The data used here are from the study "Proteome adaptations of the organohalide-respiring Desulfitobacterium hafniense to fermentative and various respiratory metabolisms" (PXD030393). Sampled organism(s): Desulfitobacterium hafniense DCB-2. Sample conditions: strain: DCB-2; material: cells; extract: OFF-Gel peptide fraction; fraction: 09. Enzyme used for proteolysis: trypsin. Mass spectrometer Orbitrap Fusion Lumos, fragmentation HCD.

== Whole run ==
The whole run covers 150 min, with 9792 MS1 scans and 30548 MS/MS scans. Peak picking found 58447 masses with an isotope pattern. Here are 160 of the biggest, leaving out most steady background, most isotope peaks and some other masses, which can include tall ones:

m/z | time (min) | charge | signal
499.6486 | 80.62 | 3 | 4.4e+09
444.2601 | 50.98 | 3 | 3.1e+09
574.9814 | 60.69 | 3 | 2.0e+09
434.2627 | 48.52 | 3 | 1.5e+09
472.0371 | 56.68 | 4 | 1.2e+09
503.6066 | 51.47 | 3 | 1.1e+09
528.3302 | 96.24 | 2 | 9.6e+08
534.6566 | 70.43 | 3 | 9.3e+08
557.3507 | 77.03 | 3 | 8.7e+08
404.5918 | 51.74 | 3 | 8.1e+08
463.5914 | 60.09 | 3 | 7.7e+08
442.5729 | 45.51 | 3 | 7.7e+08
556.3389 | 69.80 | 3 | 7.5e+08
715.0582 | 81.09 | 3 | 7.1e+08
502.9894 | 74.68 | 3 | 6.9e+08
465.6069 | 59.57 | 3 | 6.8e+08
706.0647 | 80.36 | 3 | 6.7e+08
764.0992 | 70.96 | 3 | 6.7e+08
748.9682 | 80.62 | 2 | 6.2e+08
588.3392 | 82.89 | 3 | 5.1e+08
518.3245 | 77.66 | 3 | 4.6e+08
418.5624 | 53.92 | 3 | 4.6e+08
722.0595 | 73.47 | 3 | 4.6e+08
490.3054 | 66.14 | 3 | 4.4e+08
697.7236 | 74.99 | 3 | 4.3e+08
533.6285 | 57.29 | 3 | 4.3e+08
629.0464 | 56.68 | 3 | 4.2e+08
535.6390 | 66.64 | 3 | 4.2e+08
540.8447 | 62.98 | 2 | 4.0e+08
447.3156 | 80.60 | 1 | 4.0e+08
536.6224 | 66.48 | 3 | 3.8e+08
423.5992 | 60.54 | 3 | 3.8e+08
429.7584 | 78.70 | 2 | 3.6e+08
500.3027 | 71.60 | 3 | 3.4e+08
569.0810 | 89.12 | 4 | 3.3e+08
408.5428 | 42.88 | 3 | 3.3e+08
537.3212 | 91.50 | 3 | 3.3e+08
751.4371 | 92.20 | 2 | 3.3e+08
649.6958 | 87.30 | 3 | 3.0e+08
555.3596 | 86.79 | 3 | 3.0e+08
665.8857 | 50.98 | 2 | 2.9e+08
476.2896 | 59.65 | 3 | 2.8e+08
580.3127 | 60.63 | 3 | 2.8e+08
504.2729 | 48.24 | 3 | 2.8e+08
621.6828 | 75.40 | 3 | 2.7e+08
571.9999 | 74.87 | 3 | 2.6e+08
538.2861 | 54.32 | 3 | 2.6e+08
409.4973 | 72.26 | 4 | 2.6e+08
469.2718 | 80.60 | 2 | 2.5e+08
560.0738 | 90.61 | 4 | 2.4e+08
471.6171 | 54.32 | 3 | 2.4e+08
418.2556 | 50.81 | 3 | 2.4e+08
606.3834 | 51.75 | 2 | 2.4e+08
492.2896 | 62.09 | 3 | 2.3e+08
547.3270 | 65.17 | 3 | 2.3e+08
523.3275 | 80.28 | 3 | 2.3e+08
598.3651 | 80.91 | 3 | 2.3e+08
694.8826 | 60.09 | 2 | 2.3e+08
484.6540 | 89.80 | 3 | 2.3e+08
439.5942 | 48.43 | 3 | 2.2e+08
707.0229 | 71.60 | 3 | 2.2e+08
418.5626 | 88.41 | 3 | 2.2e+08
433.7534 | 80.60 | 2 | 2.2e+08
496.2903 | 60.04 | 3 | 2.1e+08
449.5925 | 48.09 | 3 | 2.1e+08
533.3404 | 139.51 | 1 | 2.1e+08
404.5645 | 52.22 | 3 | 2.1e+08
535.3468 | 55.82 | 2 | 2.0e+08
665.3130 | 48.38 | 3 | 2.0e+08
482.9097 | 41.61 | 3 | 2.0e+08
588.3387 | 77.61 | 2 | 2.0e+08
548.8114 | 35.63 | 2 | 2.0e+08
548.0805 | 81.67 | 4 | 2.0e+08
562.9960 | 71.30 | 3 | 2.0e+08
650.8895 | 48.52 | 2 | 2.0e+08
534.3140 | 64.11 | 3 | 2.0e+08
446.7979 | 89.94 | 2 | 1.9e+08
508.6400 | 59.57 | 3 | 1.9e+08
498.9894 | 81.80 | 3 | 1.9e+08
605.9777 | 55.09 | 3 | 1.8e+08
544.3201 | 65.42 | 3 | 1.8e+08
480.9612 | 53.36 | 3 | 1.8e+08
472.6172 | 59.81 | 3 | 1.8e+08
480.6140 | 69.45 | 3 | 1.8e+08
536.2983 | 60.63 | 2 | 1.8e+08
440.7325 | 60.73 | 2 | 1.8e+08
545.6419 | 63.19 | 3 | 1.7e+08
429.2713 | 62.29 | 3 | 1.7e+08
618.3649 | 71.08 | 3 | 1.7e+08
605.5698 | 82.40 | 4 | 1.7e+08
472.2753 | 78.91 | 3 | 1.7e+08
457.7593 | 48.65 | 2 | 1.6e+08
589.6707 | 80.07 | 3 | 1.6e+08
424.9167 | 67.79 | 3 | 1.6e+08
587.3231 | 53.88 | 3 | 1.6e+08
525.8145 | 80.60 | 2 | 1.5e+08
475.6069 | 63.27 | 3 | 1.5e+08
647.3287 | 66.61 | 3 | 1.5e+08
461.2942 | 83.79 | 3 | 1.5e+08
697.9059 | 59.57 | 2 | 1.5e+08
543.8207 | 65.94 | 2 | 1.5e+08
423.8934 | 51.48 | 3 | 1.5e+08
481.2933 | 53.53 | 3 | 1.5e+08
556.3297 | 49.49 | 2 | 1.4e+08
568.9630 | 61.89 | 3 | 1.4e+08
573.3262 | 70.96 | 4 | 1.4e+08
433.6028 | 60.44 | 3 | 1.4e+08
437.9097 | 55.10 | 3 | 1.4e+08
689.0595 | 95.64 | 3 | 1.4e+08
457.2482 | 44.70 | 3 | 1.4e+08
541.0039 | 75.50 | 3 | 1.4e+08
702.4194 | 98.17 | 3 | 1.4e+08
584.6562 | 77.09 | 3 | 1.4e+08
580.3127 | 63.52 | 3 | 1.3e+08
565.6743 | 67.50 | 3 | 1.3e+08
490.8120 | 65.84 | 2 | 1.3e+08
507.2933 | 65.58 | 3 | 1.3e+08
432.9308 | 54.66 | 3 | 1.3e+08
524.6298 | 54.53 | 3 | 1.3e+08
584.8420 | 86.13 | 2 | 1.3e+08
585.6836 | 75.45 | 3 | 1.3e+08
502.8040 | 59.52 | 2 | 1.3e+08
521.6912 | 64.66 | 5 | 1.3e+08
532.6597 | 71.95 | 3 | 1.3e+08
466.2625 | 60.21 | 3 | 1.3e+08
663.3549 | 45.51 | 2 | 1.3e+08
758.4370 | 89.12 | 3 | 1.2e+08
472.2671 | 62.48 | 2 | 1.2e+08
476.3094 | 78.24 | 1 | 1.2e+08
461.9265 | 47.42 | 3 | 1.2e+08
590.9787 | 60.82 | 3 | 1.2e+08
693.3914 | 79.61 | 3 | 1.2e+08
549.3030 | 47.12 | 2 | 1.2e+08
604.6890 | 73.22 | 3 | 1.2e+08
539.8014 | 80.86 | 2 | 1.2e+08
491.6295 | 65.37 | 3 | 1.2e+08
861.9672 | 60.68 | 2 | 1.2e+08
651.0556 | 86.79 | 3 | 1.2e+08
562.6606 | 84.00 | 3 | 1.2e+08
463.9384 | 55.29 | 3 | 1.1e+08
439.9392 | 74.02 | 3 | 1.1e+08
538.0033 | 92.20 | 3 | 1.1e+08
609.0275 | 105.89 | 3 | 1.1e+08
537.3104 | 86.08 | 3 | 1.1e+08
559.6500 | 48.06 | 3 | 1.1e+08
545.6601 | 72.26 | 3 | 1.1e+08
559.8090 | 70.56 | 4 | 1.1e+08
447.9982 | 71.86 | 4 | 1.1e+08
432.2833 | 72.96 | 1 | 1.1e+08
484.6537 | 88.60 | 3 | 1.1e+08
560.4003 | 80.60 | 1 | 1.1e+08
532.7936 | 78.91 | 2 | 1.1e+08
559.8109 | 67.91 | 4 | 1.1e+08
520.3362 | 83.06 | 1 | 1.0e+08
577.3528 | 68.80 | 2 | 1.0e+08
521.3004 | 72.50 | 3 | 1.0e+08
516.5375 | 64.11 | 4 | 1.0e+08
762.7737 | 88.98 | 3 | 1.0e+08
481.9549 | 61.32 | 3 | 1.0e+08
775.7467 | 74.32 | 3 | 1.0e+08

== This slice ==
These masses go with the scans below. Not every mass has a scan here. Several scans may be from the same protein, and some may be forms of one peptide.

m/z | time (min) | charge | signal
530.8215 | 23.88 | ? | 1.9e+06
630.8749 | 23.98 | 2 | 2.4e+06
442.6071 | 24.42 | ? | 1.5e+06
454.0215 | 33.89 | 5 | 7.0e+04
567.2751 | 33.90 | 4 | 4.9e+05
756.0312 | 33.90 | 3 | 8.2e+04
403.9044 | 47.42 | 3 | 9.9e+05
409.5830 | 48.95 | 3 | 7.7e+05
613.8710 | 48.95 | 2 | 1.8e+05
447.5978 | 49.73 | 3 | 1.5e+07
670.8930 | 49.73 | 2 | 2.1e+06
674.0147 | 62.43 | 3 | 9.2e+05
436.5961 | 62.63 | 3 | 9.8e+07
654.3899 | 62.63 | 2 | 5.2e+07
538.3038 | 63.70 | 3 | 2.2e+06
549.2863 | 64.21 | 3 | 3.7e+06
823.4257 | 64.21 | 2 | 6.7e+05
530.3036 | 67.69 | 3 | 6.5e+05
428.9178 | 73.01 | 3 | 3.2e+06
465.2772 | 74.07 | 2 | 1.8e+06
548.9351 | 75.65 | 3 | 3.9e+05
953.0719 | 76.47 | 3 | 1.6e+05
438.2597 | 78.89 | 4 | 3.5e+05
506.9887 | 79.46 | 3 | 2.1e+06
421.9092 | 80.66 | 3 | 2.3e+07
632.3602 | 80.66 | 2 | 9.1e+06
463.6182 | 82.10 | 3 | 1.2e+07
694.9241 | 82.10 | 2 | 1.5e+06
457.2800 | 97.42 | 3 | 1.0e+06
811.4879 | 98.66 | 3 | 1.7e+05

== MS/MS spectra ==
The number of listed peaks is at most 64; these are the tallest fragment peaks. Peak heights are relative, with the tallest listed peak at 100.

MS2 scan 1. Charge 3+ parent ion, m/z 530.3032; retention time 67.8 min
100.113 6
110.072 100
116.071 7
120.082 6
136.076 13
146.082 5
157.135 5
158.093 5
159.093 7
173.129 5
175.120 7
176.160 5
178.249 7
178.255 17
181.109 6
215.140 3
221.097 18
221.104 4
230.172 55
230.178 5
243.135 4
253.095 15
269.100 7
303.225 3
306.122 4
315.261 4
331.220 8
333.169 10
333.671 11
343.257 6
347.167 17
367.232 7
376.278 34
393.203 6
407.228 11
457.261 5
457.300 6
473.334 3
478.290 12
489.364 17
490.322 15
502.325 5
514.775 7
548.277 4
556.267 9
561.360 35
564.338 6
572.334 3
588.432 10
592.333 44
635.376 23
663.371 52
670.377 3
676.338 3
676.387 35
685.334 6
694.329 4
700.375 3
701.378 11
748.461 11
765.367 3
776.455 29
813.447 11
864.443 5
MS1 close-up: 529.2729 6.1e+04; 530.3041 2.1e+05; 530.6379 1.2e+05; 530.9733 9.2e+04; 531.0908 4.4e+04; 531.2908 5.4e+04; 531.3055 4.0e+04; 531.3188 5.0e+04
Interpreted peaks:
y1: 376.278
y2: 490.322
y3: 561.360
y4: 676.387
y5: 813.447
y5++: 407.228
b1: 331.220
b2: 478.290
b3: 592.333
b4: 663.371
b5: 776.455
b6++: 457.261
b7++: 514.775
a1: 303.225
a3: 564.338
a4: 635.376
a5: 748.461
internal HD: 253.095
Imm-H: 110.072
Imm-F: 120.082
intact tag: 230.172
First choice: (tmt)-TFNALHDANK(tmt)
Probability: 0.99
Source protein: Chromosomal replication initiator protein DnaA (dnaA, B8FXW6)

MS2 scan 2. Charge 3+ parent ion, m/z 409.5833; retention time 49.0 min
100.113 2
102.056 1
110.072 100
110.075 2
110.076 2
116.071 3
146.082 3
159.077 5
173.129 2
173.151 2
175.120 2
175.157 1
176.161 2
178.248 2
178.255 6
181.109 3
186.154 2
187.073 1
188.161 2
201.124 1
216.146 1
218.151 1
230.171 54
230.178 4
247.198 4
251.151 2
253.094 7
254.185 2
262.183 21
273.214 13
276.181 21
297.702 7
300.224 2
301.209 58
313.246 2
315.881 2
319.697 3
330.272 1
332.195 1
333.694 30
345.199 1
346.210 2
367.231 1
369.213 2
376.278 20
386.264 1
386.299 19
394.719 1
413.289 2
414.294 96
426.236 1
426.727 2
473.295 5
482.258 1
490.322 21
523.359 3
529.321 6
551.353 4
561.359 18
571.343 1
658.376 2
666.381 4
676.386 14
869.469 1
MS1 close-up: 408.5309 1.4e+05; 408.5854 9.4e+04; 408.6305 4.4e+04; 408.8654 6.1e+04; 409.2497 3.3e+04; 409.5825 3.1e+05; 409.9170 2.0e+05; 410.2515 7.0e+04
Against scan 1, this peptide measures about 362.16 Da lighter. Recurring here: scan 1's y1, y2, y3 and y4. Moved by the same mass, divided by the ion's charge: scan 1's b4 to 301.209 (b1 here), b5 to 414.294 (b2 here), b6++ to 276.181 (b3++ here), b7++ to 333.694 (b4++ here).
Interpreted peaks:
y1: 376.278
y2: 490.322
y3: 561.359
y4: 676.386
b1: 301.209
b2: 414.294
b3: 551.353
b3++: 276.181
b4: 666.381
b4++: 333.694
b5++: 369.213
b6++: 426.236
y2-NH3: 473.295
y4-H2O: 658.376
a1: 273.214
a2: 386.299
a3: 523.359
internal DA-CO: 159.077
internal DA: 187.073
internal LH: 251.151
internal HD: 253.094
Imm-H: 110.072
intact tag: 230.171
First choice: (tmt)-ALHDANK(tmt)
Probability: 0.99
Source protein: Chromosomal replication initiator protein DnaA (dnaA, B8FXW6)

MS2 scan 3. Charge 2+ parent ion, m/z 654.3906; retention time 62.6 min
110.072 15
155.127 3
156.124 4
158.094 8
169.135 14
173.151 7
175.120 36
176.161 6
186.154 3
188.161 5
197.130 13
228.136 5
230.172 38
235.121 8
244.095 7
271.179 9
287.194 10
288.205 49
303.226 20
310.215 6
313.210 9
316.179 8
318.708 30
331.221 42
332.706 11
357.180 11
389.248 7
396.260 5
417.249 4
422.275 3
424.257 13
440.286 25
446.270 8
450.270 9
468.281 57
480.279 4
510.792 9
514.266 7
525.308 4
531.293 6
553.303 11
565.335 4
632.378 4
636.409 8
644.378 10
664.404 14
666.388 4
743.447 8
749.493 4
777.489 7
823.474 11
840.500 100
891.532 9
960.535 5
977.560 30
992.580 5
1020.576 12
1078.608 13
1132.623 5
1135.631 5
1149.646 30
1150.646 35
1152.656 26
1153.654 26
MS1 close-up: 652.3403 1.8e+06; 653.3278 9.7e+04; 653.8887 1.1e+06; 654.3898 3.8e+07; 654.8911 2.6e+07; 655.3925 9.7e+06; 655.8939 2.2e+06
Interpreted peaks:
y1: 175.120
y2: 288.205
y3: 417.249
y4: 531.293
y5: 644.378
y6: 743.447
y7: 840.500
y8: 977.560
b1: 331.221
b2: 468.281
b3: 565.335
b4: 664.404
b4++: 332.706
b5: 777.489
b5++: 389.248
b6: 891.532
b6++: 446.270
b7: 1020.576
b7++: 510.792
y1-NH3: 158.094
y2-NH3: 271.179
y4-NH3: 514.266
y7-NH3: 823.474
y8-NH3: 960.535
y8-H2O++: 480.279
b2-H2O: 450.270
a1: 303.226
a2: 440.286
a4: 636.409
a5: 749.493
a7: 992.580
internal PV-CO: 169.135
internal PV: 197.130
internal LN: 228.136
internal HP: 235.121
internal NE: 244.095
internal PVL: 310.215
internal LNE: 357.180
internal PVLN: 424.257
internal PVLNE: 553.303
internal PVLNEL: 666.388
Imm-H: 110.072
intact tag: 230.172
First choice: (tmt)-THPVLNELR
Probability: 0.99
Source protein: Radical SAM domain protein (Dhaf_3350, B8G2L8)

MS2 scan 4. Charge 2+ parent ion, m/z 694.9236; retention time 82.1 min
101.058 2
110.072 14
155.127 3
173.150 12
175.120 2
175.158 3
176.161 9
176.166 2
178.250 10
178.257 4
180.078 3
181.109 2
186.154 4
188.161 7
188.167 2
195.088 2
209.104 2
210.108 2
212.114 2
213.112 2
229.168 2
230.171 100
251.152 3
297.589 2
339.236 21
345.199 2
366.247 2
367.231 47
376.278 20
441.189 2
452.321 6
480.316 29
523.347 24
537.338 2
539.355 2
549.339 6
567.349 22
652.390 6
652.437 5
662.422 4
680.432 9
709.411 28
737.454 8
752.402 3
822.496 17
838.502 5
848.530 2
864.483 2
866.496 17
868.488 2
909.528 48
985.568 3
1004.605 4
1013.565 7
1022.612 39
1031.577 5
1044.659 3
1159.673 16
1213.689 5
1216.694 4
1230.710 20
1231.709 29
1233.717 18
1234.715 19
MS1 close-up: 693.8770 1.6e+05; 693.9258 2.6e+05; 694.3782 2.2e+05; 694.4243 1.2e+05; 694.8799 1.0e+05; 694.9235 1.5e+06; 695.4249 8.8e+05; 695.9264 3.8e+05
Interpreted peaks:
y1: 376.278
y2: 523.347
y3: 652.390
y4: 709.411
y5: 822.496
y6: 909.528
y7: 1022.612
b1: 367.231
b2: 480.316
b3: 567.349
b4: 680.432
b5: 737.454
b6: 866.496
b7: 1013.565
y7-H2O: 1004.605
b3-H2O: 549.339
b4-H2O: 662.422
a1: 339.236
a2: 452.321
a3: 539.355
a4: 652.437
a6: 838.502
a7: 985.568
Imm-H: 110.072
intact tag: 230.171
First choice: (tmt)-HLSLGEFK(tmt)
Probability: 0.99
Source protein: Chromosomal replication initiator protein DnaA (dnaA, B8FXW6)

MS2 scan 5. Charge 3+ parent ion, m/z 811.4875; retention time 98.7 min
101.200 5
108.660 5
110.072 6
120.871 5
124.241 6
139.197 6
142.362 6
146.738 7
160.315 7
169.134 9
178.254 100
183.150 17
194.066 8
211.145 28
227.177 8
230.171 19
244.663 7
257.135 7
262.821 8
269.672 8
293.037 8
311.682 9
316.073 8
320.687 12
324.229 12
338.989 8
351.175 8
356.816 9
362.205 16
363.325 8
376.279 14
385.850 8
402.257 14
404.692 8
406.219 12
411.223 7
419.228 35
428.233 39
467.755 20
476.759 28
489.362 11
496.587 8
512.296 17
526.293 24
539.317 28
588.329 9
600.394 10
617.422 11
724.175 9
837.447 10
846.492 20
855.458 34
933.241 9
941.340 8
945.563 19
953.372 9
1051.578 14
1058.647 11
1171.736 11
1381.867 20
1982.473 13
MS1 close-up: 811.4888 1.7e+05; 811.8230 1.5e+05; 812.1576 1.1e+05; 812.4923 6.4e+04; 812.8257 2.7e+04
Interpreted peaks:
y1: 376.279
y2: 489.362
y3: 617.422
y5: 846.492
y6: 945.563
y7: 1058.647
y8: 1171.736
y10: 1381.867
b2: 402.257
b3: 539.317
b4++: 320.687
b6: 855.458
b6++: 428.233
b7++: 476.759
b8: 1051.578
b8++: 526.293
y3-NH3: 600.394
b4-H2O++: 311.682
b5-H2O++: 362.205
b6-H2O: 837.447
b6-H2O++: 419.228
b7-H2O++: 467.755
internal PL-CO: 183.150
internal PL: 211.145
internal LI: 227.177
internal PLI: 324.229
Imm-H: 110.072
intact tag: 230.171
First choice: (tmt)-TAHTTNPVPLILVNDQLK(tmt)
Probability: 0.99
Source protein: 2,3-bisphosphoglycerate-independent phosphoglycerate mutase (gpmI, B8FXW0)

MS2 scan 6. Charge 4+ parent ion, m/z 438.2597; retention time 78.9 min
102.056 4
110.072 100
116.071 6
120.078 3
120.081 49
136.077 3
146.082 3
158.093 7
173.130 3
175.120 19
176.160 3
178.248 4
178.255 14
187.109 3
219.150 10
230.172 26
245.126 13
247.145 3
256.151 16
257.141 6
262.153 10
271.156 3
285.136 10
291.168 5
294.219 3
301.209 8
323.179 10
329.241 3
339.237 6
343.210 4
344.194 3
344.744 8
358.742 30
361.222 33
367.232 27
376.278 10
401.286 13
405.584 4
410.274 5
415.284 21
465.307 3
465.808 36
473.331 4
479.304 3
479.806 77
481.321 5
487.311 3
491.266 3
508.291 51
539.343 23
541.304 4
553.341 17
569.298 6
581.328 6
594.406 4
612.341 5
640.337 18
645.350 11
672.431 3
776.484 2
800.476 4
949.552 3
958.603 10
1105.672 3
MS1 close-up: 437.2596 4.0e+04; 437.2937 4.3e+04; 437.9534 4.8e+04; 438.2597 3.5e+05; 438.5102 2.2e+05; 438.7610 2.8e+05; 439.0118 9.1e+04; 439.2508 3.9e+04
Interpreted peaks:
y1: 175.120
y2: 262.153
y3: 361.222
y4: 508.291
y5: 645.350
y5++: 323.179
b1++: 294.219
b2++: 358.742
b3++: 415.284
b4: 958.603
b4++: 479.806
b5: 1105.672
b5++: 553.341
y1-NH3: 158.093
y2-NH3: 245.126
y3-H2O: 343.210
y3-NH3: 344.194
y4-NH3: 491.266
internal VS: 187.109
internal FV-CO: 219.150
internal FV: 247.145
internal FH-CO: 257.141
internal FH: 285.136
Imm-E: 102.056
Imm-H: 110.072
Imm-F: 120.081
intact tag: 230.172
First choice: (tmt)-K(tmt)ELEFHFVSR
Probability: 0.99
Source protein: Lon protease (lon, B8FVH1)

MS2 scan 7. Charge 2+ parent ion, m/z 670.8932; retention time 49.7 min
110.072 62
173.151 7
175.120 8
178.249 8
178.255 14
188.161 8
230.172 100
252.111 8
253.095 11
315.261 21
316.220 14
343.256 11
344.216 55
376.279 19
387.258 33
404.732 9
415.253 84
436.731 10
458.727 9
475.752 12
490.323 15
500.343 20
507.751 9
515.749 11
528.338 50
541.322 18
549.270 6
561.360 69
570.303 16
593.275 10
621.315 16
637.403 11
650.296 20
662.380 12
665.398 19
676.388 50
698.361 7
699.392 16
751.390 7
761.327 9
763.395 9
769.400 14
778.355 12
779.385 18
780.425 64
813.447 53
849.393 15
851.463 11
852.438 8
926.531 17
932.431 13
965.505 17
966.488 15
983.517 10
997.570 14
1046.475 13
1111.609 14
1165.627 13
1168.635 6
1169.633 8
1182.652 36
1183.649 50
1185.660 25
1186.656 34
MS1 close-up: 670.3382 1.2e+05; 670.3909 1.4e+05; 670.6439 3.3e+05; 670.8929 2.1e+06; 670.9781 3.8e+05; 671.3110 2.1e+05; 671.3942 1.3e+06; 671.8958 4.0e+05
Against scan 2, this peptide measures about 114.04 Da heavier. Shared peaks include that scan's y1, y2, y3 and y4. Moved by the same mass: scan 2's b1 to 415.253 (b2 here), b2 to 528.338 (b3 here), b3 to 665.398 (b4 here), b4 to 780.425 (b5 here).
Interpreted peaks:
y1: 376.279
y2: 490.323
y3: 561.360
y4: 676.388
y5: 813.447
y6: 926.531
y7: 997.570
b1: 344.216
b2: 415.253
b3: 528.338
b4: 665.398
b5: 780.425
b6: 851.463
b7: 965.505
b5-NH3: 763.395
a1: 316.220
a2: 387.258
a3: 500.343
a4: 637.403
p-NH3++: 662.380
internal HD: 253.095
Imm-H: 110.072
intact tag: 230.172
First choice: (tmt)-NALHDANK(tmt)
Probability: 0.99
Source protein: Chromosomal replication initiator protein DnaA (dnaA, B8FXW6)

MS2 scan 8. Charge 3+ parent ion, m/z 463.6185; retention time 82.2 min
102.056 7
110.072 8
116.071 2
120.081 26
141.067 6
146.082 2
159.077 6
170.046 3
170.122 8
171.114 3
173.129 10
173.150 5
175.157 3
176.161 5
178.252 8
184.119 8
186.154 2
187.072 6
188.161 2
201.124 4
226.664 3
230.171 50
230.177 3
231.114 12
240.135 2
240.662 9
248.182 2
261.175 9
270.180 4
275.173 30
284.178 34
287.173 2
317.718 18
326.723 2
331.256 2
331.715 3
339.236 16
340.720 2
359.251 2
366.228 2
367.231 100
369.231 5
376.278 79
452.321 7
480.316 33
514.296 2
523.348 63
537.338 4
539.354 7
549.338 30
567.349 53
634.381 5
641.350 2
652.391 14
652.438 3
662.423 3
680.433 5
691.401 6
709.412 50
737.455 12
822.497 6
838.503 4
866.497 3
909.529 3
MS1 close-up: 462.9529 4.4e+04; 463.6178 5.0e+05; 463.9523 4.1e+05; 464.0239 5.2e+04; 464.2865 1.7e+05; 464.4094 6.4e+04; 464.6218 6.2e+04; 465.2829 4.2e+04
The same neutral mass as scan 4, at another charge and at about the same time. Shared peaks include scan 4's b5, b6, y1, y2, y3, y4, y5 and y6.
Interpreted peaks:
y1: 376.278
y2: 523.348
y3: 652.391
y4: 709.412
y5: 822.497
y6: 909.529
b1: 367.231
b1++: 184.119
b2: 480.316
b2++: 240.662
b3: 567.349
b3++: 284.178
b4: 680.433
b4++: 340.720
b5: 737.455
b5++: 369.231
b6: 866.497
y1-NH3: 359.251
y3-H2O: 634.381
y4-H2O: 691.401
b3-H2O: 549.338
b3-H2O++: 275.173
b4-H2O: 662.423
b4-H2O++: 331.715
a1: 339.236
a2: 452.321
a3: 539.354
a4: 652.438
a6: 838.503
internal GE-CO: 159.077
internal LG: 171.114
internal LS-CO: 173.129
internal GE: 187.072
internal LS: 201.124
Imm-E: 102.056
Imm-H: 110.072
Imm-F: 120.081
intact tag: 230.171
First choice: (tmt)-HLSLGEFK(tmt)
Probability: 0.99
Source protein: Chromosomal replication initiator protein DnaA (dnaA, B8FXW6)

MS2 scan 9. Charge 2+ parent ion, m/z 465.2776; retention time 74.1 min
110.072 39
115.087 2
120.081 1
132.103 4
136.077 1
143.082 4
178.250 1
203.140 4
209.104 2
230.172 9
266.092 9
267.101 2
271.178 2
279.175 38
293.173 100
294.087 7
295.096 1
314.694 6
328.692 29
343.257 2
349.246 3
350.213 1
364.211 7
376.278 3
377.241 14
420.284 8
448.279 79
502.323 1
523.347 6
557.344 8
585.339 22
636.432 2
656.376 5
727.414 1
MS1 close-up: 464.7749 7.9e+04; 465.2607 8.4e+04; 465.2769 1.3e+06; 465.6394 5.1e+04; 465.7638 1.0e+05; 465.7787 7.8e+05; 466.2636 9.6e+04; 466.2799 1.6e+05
Interpreted peaks:
y1: 132.103
y2: 203.140
b1: 377.241
b2: 448.279
b3: 585.339
b4: 656.376
b4++: 328.692
b5: 727.414
b5++: 364.211
a1: 349.246
a2: 420.284
a3: 557.344
internal AA-CO: 115.087
internal AA: 143.082
internal AH: 209.104
Imm-H: 110.072
Imm-F: 120.081
intact tag: 230.172
First choice: (tmt)-FAHAAAL
Probability: 0.99
Source protein: Chromosomal replication initiator protein DnaA (dnaA, B8FXW6)

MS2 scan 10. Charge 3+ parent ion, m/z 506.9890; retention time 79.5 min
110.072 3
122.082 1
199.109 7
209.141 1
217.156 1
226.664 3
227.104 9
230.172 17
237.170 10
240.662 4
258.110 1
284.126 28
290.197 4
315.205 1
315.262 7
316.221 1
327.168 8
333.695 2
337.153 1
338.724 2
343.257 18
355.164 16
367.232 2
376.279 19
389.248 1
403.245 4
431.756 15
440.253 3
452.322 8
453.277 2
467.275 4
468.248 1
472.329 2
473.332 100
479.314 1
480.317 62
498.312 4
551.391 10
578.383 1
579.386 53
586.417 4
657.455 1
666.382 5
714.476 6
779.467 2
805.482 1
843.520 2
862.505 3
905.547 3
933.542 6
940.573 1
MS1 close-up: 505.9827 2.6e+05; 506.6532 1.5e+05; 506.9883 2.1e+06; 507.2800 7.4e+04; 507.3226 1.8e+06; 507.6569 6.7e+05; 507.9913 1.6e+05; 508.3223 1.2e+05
Interpreted peaks:
y1: 376.279
y2: 473.332
y2++: 237.170
y3: 586.417
y4: 657.455
y5: 714.476
y6: 843.520
y7: 940.573
b1: 343.257
b2: 480.317
b2++: 240.662
b3: 579.386
b3++: 290.197
b4++: 338.724
b5: 805.482
b5++: 403.245
b6: 862.505
b6++: 431.756
b7: 933.542
b7++: 467.275
a1: 315.262
a2: 452.322
a3: 551.391
a7: 905.547
internal PE-CO: 199.109
internal PE: 227.104
internal EGA: 258.110
internal PEG: 284.126
internal PEGA: 355.164
internal PEGAI: 468.248
Imm-H: 110.072
intact tag: 230.172
First choice: (tmt)-IHVPEGAIPK(tmt)
Probability: 0.99
Source protein: Lon protease (lon, B8FVH1)

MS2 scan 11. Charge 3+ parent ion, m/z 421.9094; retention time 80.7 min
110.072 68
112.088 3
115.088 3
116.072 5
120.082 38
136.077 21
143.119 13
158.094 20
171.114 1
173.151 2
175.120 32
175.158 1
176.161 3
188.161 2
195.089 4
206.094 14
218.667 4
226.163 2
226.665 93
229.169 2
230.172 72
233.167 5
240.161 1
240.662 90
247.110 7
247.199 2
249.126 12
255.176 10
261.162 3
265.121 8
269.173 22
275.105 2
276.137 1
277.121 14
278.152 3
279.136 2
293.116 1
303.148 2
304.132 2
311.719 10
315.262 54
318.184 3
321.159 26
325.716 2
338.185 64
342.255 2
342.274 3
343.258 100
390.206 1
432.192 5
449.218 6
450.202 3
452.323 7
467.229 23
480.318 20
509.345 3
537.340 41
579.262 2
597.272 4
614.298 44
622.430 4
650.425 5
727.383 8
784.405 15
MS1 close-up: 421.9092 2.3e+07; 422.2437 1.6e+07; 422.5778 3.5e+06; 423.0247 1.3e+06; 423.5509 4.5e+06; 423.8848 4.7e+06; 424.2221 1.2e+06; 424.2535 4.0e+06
Interpreted peaks:
y1: 175.120
y2: 338.185
y3: 467.229
y4: 614.298
y5: 727.383
y6: 784.405
b1: 343.258
b2: 480.318
b2++: 240.662
b3: 537.340
b3++: 269.173
b4: 650.425
b4++: 325.716
y1-NH3: 158.094
y2-NH3: 321.159
y3-H2O: 449.218
y3-NH3: 450.202
y4-NH3: 597.272
a1: 315.262
a2: 452.323
a3: 509.345
a4: 622.430
internal GL-CO: 143.119
internal GL: 171.114
internal HG: 195.089
internal LF-CO: 233.167
internal FE-CO: 249.126
internal LF: 261.162
internal EY-CO: 265.121
internal EY-H2O: 275.105
internal FE: 277.121
internal EY: 293.116
internal GLF: 318.184
internal LFE: 390.206
Imm-H: 110.072
Imm-R-NH3: 112.088
Imm-F: 120.082
Imm-Y: 136.077
intact tag: 230.172
First choice: (tmt)-IHGLFEYR
Probability: 0.99
Source protein: Tfp pilus assembly protein ATPase PilM-like protein (Dhaf_3549, B8FQA6)

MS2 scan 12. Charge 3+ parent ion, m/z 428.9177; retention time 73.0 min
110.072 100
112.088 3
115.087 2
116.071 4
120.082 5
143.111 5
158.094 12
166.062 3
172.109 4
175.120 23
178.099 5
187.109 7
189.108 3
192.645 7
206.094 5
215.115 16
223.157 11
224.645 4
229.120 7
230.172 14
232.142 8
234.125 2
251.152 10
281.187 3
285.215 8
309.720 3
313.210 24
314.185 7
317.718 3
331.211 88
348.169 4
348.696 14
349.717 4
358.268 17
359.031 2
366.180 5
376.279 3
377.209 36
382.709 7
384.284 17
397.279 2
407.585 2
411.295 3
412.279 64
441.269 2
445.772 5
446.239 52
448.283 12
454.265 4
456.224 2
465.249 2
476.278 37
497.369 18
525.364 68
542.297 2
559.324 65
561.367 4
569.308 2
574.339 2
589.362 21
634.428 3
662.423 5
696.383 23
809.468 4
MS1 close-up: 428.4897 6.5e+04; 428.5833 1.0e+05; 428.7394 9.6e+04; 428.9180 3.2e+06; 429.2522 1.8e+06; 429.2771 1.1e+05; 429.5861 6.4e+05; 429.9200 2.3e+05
Interpreted peaks:
y1: 175.120
y2: 232.142
y3: 331.211
y4: 446.239
y5: 559.324
y6: 696.383
y6++: 348.696
y7: 809.468
b1: 377.209
b2: 476.278
b3: 589.362
y1-NH3: 158.094
y2-NH3: 215.115
y3-NH3: 314.185
y5-NH3: 542.297
y8-H2O++: 445.772
b2-CH4SO: 412.279
b3-CH4SO: 525.364
b4-CH4SO: 662.423
a2: 448.283
a3: 561.367
p-CH4SO+++: 407.585
internal IH-CO: 223.157
internal LD: 229.120
internal IH: 251.152
internal HLD: 366.180
internal HLDV: 465.249
Imm-H: 110.072
Imm-R-NH3: 112.088
intact tag: 230.172
First choice: (tmt)-M(ox)VIHLDVGR
Probability: 0.99
Source protein: Lon protease (lon, B8FVH1)

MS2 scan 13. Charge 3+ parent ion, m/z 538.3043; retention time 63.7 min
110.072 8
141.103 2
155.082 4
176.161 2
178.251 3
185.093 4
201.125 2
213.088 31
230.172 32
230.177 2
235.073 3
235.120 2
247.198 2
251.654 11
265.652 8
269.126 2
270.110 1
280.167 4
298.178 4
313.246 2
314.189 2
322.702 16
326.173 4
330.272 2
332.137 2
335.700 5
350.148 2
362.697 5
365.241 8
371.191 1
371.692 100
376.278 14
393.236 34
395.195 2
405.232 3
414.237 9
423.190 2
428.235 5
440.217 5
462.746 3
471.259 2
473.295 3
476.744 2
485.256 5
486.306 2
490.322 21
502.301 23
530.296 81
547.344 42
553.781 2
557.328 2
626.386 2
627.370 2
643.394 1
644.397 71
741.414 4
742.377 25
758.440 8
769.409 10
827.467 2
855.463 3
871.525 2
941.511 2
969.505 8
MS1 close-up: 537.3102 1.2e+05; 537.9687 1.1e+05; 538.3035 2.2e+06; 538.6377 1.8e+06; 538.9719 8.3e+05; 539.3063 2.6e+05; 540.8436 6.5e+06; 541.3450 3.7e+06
Interpreted peaks:
y1: 376.278
y2: 490.322
y3: 547.344
y4: 644.397
y4++: 322.702
y5: 758.440
y6: 871.525
b1: 393.236
b2: 530.296
b2++: 265.652
b4: 742.377
b4++: 371.692
b5: 855.463
b5++: 428.235
b6: 969.505
b6++: 485.256
y2-NH3: 473.295
y4-H2O: 626.386
y4-NH3: 627.370
y4-NH3++: 314.189
y5-NH3: 741.414
b6-NH3++: 476.744
b8-NH3++: 553.781
a1: 365.241
a2: 502.301
a5: 827.467
a6: 941.511
internal PG: 155.082
internal PD-CO: 185.093
internal PD: 213.088
internal HP: 235.120
internal NPG: 269.126
internal PDI: 326.173
internal HPD: 350.148
internal PDIN: 440.217
Imm-H: 110.072
intact tag: 230.172
First choice: (tmt)-YHPDINPGNK(tmt)
Probability: 0.99
Source protein: Chaperone DnaJ domain protein (Dhaf_2533, B8FUE6)

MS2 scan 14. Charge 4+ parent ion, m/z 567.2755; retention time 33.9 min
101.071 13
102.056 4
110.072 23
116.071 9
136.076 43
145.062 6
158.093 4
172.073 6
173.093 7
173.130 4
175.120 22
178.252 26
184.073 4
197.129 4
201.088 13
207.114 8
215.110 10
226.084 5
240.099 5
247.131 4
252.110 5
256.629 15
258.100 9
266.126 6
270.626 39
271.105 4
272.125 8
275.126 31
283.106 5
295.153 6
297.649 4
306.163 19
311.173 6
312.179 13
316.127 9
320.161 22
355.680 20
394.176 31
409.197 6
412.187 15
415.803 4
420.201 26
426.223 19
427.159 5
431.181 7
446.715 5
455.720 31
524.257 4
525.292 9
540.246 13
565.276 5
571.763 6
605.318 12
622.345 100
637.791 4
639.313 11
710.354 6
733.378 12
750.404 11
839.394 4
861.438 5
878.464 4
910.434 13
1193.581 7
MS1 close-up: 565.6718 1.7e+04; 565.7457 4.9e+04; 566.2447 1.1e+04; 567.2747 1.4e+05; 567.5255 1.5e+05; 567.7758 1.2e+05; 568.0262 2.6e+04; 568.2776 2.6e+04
Interpreted peaks:
y1: 175.120
y2: 312.179
y3: 426.223
y4: 525.292
y5: 622.345
y6: 750.404
y7: 878.464
y11: 1193.581
b2: 275.126
b3: 412.187
b4: 540.246
b4++: 270.626
b5: 639.313
b5++: 320.161
b6: 710.354
b6++: 355.680
b7: 839.394
b7++: 420.201
b8: 910.434
b8++: 455.720
b12++: 637.791
y1-NH3: 158.093
y2-NH3: 295.153
y3-NH3: 409.197
y5-NH3: 605.318
y6-NH3: 733.378
y7-NH3: 861.438
b3-H2O: 394.176
b8-H2O++: 446.715
b10-H2O++: 571.763
a2: 247.131
internal SG: 145.062
internal GN: 172.073
internal AE-CO: 173.093
internal PV: 197.129
internal AE: 201.088
internal NH: 252.110
internal HQ: 266.126
internal AEA: 272.125
internal PVN: 311.173
internal SGGN: 316.127
Imm-Q: 101.071
Imm-E: 102.056
Imm-H: 110.072
Imm-Y: 136.076
First choice: HHHQVAEAYSGGNQQPVNHR
Probability: 0.99
Source protein: Flagellar protein FliT (Dhaf_4162, B8FTS8)

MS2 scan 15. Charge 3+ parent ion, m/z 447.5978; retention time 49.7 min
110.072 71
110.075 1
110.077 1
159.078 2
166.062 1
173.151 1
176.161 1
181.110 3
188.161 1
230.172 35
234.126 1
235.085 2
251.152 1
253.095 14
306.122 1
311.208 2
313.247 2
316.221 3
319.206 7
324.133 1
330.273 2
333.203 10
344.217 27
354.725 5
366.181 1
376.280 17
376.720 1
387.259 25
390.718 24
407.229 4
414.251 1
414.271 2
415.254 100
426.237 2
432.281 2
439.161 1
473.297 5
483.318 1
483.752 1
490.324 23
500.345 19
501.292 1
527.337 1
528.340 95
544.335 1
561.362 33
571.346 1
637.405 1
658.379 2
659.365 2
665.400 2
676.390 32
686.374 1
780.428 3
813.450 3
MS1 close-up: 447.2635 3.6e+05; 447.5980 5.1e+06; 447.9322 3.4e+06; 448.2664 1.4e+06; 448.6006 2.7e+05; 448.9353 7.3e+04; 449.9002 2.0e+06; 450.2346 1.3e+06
The same neutral mass as scan 7, in a different charge state and at about the same time. The peaks in common include that scan's b3, b4, b5, y1, y2, y3, y4 and y5.
Interpreted peaks:
y1: 376.280
y2: 490.324
y3: 561.362
y4: 676.390
y5: 813.450
y5++: 407.229
b1: 344.217
b2: 415.254
b3: 528.340
b4: 665.400
b4++: 333.203
b5: 780.428
b5++: 390.718
b6++: 426.237
y2-NH3: 473.297
y3-NH3: 544.335
y4-H2O: 658.379
y4-NH3: 659.365
a1: 316.221
a2: 387.259
a3: 500.345
a4: 637.405
internal LH: 251.152
internal HD: 253.095
internal HDA: 324.133
internal LHD: 366.181
Imm-H: 110.072
intact tag: 230.172
First choice: (tmt)-NALHDANK(tmt)
Probability: 0.99
Source protein: Chromosomal replication initiator protein DnaA (dnaA, B8FXW6)

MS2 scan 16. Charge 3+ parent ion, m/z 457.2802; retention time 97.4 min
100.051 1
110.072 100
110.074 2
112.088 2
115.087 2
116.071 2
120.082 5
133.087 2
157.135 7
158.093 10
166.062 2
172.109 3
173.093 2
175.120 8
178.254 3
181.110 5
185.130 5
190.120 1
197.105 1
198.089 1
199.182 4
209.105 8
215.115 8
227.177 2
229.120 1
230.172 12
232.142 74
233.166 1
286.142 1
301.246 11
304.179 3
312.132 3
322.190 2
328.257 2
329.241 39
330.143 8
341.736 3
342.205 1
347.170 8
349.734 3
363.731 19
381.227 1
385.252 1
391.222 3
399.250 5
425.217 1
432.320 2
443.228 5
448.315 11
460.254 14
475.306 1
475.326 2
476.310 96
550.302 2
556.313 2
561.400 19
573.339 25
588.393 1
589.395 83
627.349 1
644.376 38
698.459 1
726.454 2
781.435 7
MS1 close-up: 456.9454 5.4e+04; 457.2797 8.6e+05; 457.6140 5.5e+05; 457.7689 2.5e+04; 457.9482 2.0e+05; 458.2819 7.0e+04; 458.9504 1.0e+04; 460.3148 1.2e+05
Interpreted peaks:
y1: 175.120
y2: 232.142
y3: 347.170
y4: 460.254
y5: 573.339
y6: 644.376
y7: 781.435
y7++: 391.222
b1: 329.241
b2: 476.310
b3: 589.395
b4: 726.454
b4++: 363.731
b5++: 399.250
y1-NH3: 158.093
y2-NH3: 215.115
y3-NH3: 330.143
y4-NH3: 443.228
y5-NH3: 556.313
y6-NH3: 627.349
a1: 301.246
a2: 448.315
a3: 561.400
a4: 698.459
internal AL-CO: 157.135
internal HA-CO: 181.110
internal AL: 185.130
internal LL-CO: 199.182
internal HA: 209.105
internal LL: 227.177
internal LD: 229.120
internal LDG: 286.142
internal IHA: 322.190
internal LLD: 342.205
Imm-H: 110.072
Imm-R-NH3: 112.088
Imm-F: 120.082
intact tag: 230.172
First choice: (tmt)-VFIHALLDGR
Probability: 0.99
Source protein: 2,3-bisphosphoglycerate-independent phosphoglycerate mutase (gpmI, B8FXW0)

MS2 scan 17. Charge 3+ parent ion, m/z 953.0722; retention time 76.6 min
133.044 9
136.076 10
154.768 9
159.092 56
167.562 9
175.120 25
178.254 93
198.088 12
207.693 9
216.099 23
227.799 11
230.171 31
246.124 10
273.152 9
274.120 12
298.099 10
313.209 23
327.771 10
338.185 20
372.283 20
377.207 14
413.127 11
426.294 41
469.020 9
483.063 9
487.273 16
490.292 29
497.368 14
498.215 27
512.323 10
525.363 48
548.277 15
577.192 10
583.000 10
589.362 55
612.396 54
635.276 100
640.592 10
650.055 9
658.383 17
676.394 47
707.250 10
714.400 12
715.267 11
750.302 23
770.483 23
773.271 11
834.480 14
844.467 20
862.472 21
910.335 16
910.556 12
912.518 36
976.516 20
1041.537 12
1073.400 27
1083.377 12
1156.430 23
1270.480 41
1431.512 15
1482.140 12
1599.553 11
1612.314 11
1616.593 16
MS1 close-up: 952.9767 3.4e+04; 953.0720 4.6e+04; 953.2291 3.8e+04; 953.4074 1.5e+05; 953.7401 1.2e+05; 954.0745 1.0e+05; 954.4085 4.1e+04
Interpreted peaks:
y1: 175.120
y2: 338.185
y3: 498.215
y4: 635.276
y5: 750.302
y6: 910.335
y7: 1073.400
b1: 377.207
b2: 490.292
b3: 589.362
b4: 676.394
b5: 862.472
b6: 976.516
y8-CH4SO: 1156.430
y9-CH4SO: 1270.480
b2-CH4SO: 426.294
b3-CH4SO: 525.363
b4-CH4SO: 612.396
b4-H2O: 658.383
b5-H2O: 844.467
b6-CH4SO: 912.518
a5: 834.480
internal C(cam)DH: 413.127
Imm-C(cam): 133.044
Imm-Y: 136.076
Imm-W: 159.092
intact tag: 230.171
First choice: (tmt)-M(ox)IVSWNTTNAC(cam)NM(ox)YC(cam)DHC(cam)YR
Probability: 0.99
Source protein: Radical SAM domain protein (Dhaf_3350, B8G2L8)

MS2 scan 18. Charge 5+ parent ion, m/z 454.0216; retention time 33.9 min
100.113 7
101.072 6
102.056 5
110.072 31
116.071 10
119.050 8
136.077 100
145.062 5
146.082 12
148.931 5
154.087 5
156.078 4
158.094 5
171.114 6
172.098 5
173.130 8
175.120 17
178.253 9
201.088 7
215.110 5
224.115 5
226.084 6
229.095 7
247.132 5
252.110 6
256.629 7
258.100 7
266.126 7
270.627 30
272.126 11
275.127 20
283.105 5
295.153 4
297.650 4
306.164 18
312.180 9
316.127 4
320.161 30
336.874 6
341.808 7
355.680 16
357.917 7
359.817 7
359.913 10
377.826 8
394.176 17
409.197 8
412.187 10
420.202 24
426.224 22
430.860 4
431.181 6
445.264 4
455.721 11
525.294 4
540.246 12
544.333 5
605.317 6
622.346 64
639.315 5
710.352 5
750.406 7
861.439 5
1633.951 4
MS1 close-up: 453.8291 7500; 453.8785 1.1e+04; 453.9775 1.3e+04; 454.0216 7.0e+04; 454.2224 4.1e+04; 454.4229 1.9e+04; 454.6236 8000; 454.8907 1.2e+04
Same neutral mass as scan 14, in a different charge state and at about the same time. The peaks in common include that scan's b7++, b8++, y1, y2, y3, y4, y5 and y6.
Interpreted peaks:
y1: 175.120
y2: 312.180
y3: 426.224
y4: 525.294
y5: 622.346
y6: 750.406
b2: 275.127
b3: 412.187
b4: 540.246
b4++: 270.627
b5: 639.315
b5++: 320.161
b6: 710.352
b6++: 355.680
b7++: 420.202
b8++: 455.721
y1-NH3: 158.094
y2-NH3: 295.153
y3-NH3: 409.197
y5-NH3: 605.317
y7-NH3: 861.439
b3-H2O: 394.176
a2: 247.132
internal SG: 145.062
internal VA: 171.114
internal AE: 201.088
internal NH-CO: 224.115
internal GGN: 229.095
internal NH: 252.110
internal HQ: 266.126
internal AEA: 272.126
internal SGGN: 316.127
Imm-Q: 101.072
Imm-E: 102.056
Imm-H: 110.072
Imm-Y: 136.077
First choice: HHHQVAEAYSGGNQQPVNHR
Probability: 0.99
Source protein: Flagellar protein FliT (Dhaf_4162, B8FTS8)

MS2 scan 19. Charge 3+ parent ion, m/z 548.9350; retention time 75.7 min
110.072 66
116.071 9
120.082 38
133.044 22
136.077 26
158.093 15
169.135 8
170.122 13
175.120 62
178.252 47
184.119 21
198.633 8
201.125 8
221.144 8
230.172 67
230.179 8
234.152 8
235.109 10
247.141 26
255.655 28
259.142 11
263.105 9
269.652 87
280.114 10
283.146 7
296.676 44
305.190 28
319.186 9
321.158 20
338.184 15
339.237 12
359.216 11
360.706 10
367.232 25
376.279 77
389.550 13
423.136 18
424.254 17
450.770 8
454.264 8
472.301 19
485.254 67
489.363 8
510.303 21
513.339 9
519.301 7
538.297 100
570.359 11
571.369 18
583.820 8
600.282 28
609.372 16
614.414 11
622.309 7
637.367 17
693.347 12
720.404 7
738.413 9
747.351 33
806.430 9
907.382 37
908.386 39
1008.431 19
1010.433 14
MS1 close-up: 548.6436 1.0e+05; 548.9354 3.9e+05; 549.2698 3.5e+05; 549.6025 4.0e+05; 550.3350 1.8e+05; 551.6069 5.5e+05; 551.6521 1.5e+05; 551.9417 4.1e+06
Interpreted peaks:
y1: 175.120
y2: 338.184
y3: 485.254
y4: 600.282
y5: 747.351
y6: 907.382
y7: 1008.431
b1: 367.232
b1++: 184.119
b2: 424.254
b3: 538.297
b3++: 269.652
b4: 637.367
b4++: 319.186
b5: 738.413
y1-NH3: 158.093
y2-NH3: 321.158
b5-H2O: 720.404
b5-H2O++: 360.706
a1: 339.237
a3: 510.303
a4: 609.372
internal VT: 201.125
internal FD-CO: 235.109
internal FD: 263.105
internal C(cam)FD: 423.136
Imm-H: 110.072
Imm-F: 120.082
Imm-C(cam): 133.044
Imm-Y: 136.077
intact tag: 230.172
y6 13C: 908.386
First choice: (tmt)-HGNVTC(cam)FDFYR
Probability: 0.99
Source protein: Isocitrate/isopropylmalate dehydrogenase (Dhaf_1796, B8FQF2)

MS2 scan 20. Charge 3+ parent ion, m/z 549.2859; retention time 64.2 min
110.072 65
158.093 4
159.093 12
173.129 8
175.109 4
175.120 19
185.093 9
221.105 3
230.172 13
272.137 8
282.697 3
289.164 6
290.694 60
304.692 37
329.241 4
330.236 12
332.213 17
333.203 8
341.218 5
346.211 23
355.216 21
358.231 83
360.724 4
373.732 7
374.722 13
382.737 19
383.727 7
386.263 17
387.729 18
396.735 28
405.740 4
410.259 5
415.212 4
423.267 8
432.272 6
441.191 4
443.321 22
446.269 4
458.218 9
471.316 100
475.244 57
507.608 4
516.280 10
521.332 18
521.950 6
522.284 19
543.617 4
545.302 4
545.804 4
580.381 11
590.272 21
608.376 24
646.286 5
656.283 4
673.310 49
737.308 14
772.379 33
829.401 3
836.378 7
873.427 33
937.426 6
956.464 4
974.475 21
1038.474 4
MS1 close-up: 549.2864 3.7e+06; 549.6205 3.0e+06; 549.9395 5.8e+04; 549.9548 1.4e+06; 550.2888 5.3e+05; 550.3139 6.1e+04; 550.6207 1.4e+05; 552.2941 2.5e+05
Interpreted peaks:
y1: 175.120
y2: 289.164
y3: 475.244
y4: 590.272
y5: 737.308
y6: 836.378
y7: 937.426
y8: 1038.474
b1: 358.231
b2: 471.316
b3: 608.376
b3++: 304.692
b4++: 355.216
b5++: 405.740
y1-NH3: 158.093
y2-NH3: 272.137
y3-NH3: 458.218
y5-CH4SO: 673.310
y6-CH4SO: 772.379
y7-CH4SO: 873.427
y8-CH4SO: 974.475
b4-H2O++: 346.211
b5-H2O++: 396.735
b6-H2O++: 446.269
a1: 330.236
a2: 443.321
a3: 580.381
Imm-H: 110.072
Imm-W: 159.093
intact tag: 230.172
First choice: (tmt)-QIHTTVM(ox)DWNR
Probability: 0.99
Source protein: Radical SAM domain protein (Dhaf_3350, B8G2L8)

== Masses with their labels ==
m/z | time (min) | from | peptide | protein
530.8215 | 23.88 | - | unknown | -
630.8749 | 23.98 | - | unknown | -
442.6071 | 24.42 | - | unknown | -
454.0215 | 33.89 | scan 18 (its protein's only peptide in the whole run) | HHHQVAEAYSGGNQQPVNHR | Flagellar protein FliT (B8FTS8) (rests on one peptide)
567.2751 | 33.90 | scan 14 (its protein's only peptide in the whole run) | HHHQVAEAYSGGNQQPVNHR | Flagellar protein FliT (B8FTS8) (rests on one peptide)
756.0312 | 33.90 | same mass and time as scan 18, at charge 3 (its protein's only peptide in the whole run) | HHHQVAEAYSGGNQQPVNHR | Flagellar protein FliT (B8FTS8) (rests on one peptide)
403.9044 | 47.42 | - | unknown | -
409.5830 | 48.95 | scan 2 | (tmt)-ALHDANK(tmt) | dnaA
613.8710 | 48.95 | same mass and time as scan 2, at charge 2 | (tmt)-ALHDANK(tmt) | dnaA
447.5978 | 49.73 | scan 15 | (tmt)-NALHDANK(tmt) | dnaA
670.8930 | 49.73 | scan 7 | (tmt)-NALHDANK(tmt) | dnaA
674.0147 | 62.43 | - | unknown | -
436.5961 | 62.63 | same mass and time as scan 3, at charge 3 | (tmt)-THPVLNELR | Radical SAM domain protein (B8G2L8)
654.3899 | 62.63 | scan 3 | (tmt)-THPVLNELR | Radical SAM domain protein (B8G2L8)
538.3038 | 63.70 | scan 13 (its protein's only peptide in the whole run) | (tmt)-YHPDINPGNK(tmt) | Chaperone DnaJ domain protein (B8FUE6) (rests on one peptide)
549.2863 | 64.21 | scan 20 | (tmt)-QIHTTVM(ox)DWNR | Radical SAM domain protein (B8G2L8)
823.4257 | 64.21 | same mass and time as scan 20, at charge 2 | (tmt)-QIHTTVM(ox)DWNR | Radical SAM domain protein (B8G2L8)
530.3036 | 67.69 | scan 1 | (tmt)-TFNALHDANK(tmt) | dnaA
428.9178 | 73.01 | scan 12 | (tmt)-M(ox)VIHLDVGR | lon
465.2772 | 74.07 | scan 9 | (tmt)-FAHAAAL | dnaA
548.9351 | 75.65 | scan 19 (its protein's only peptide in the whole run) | (tmt)-HGNVTC(cam)FDFYR | Isocitrate/isopropylmalate dehydrogenase (B8FQF2) (rests on one peptide)
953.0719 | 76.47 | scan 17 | (tmt)-M(ox)IVSWNTTNAC(cam)NM(ox)YC(cam)DHC(cam)YR | Radical SAM domain protein (B8G2L8)
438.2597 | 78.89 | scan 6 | (tmt)-K(tmt)ELEFHFVSR | lon
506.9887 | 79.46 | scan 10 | (tmt)-IHVPEGAIPK(tmt) | lon
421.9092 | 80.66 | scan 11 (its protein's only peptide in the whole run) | (tmt)-IHGLFEYR | Tfp pilus assembly protein ATPase PilM-like protein (B8FQA6) (rests on one peptide)
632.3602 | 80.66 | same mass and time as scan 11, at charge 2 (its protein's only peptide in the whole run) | (tmt)-IHGLFEYR | Tfp pilus assembly protein ATPase PilM-like protein (B8FQA6) (rests on one peptide)
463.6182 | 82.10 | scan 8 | (tmt)-HLSLGEFK(tmt) | dnaA
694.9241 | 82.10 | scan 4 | (tmt)-HLSLGEFK(tmt) | dnaA
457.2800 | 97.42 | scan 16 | (tmt)-VFIHALLDGR | gpmI
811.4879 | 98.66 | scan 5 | (tmt)-TAHTTNPVPLILVNDQLK(tmt) | gpmI

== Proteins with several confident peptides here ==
- Scans 1, 2, 4, 7, 8, 9 and 15: 5 peptides of Chromosomal replication initiator protein DnaA (dnaA, B8FXW6). These scans cover residues 129-135, 233-242 and 369-376 of its 449 residues.
- Scans 3, 17 and 20: 3 peptides of Radical SAM domain protein (Dhaf_3350, B8G2L8). These scans cover residues 1-20, 142-152 and 276-284 of its 332 residues.
- Scans 5 and 16: 2 peptides of 2,3-bisphosphoglycerate-independent phosphoglycerate mutase (gpmI, B8FXW0). These scans cover residues 142-151 and 458-475 of its 511 residues.
- Scans 6, 10 and 12: 3 peptides of Lon protease (lon, B8FVH1). These scans cover residues 21-29, 663-672 and 750-759 of its 804 residues.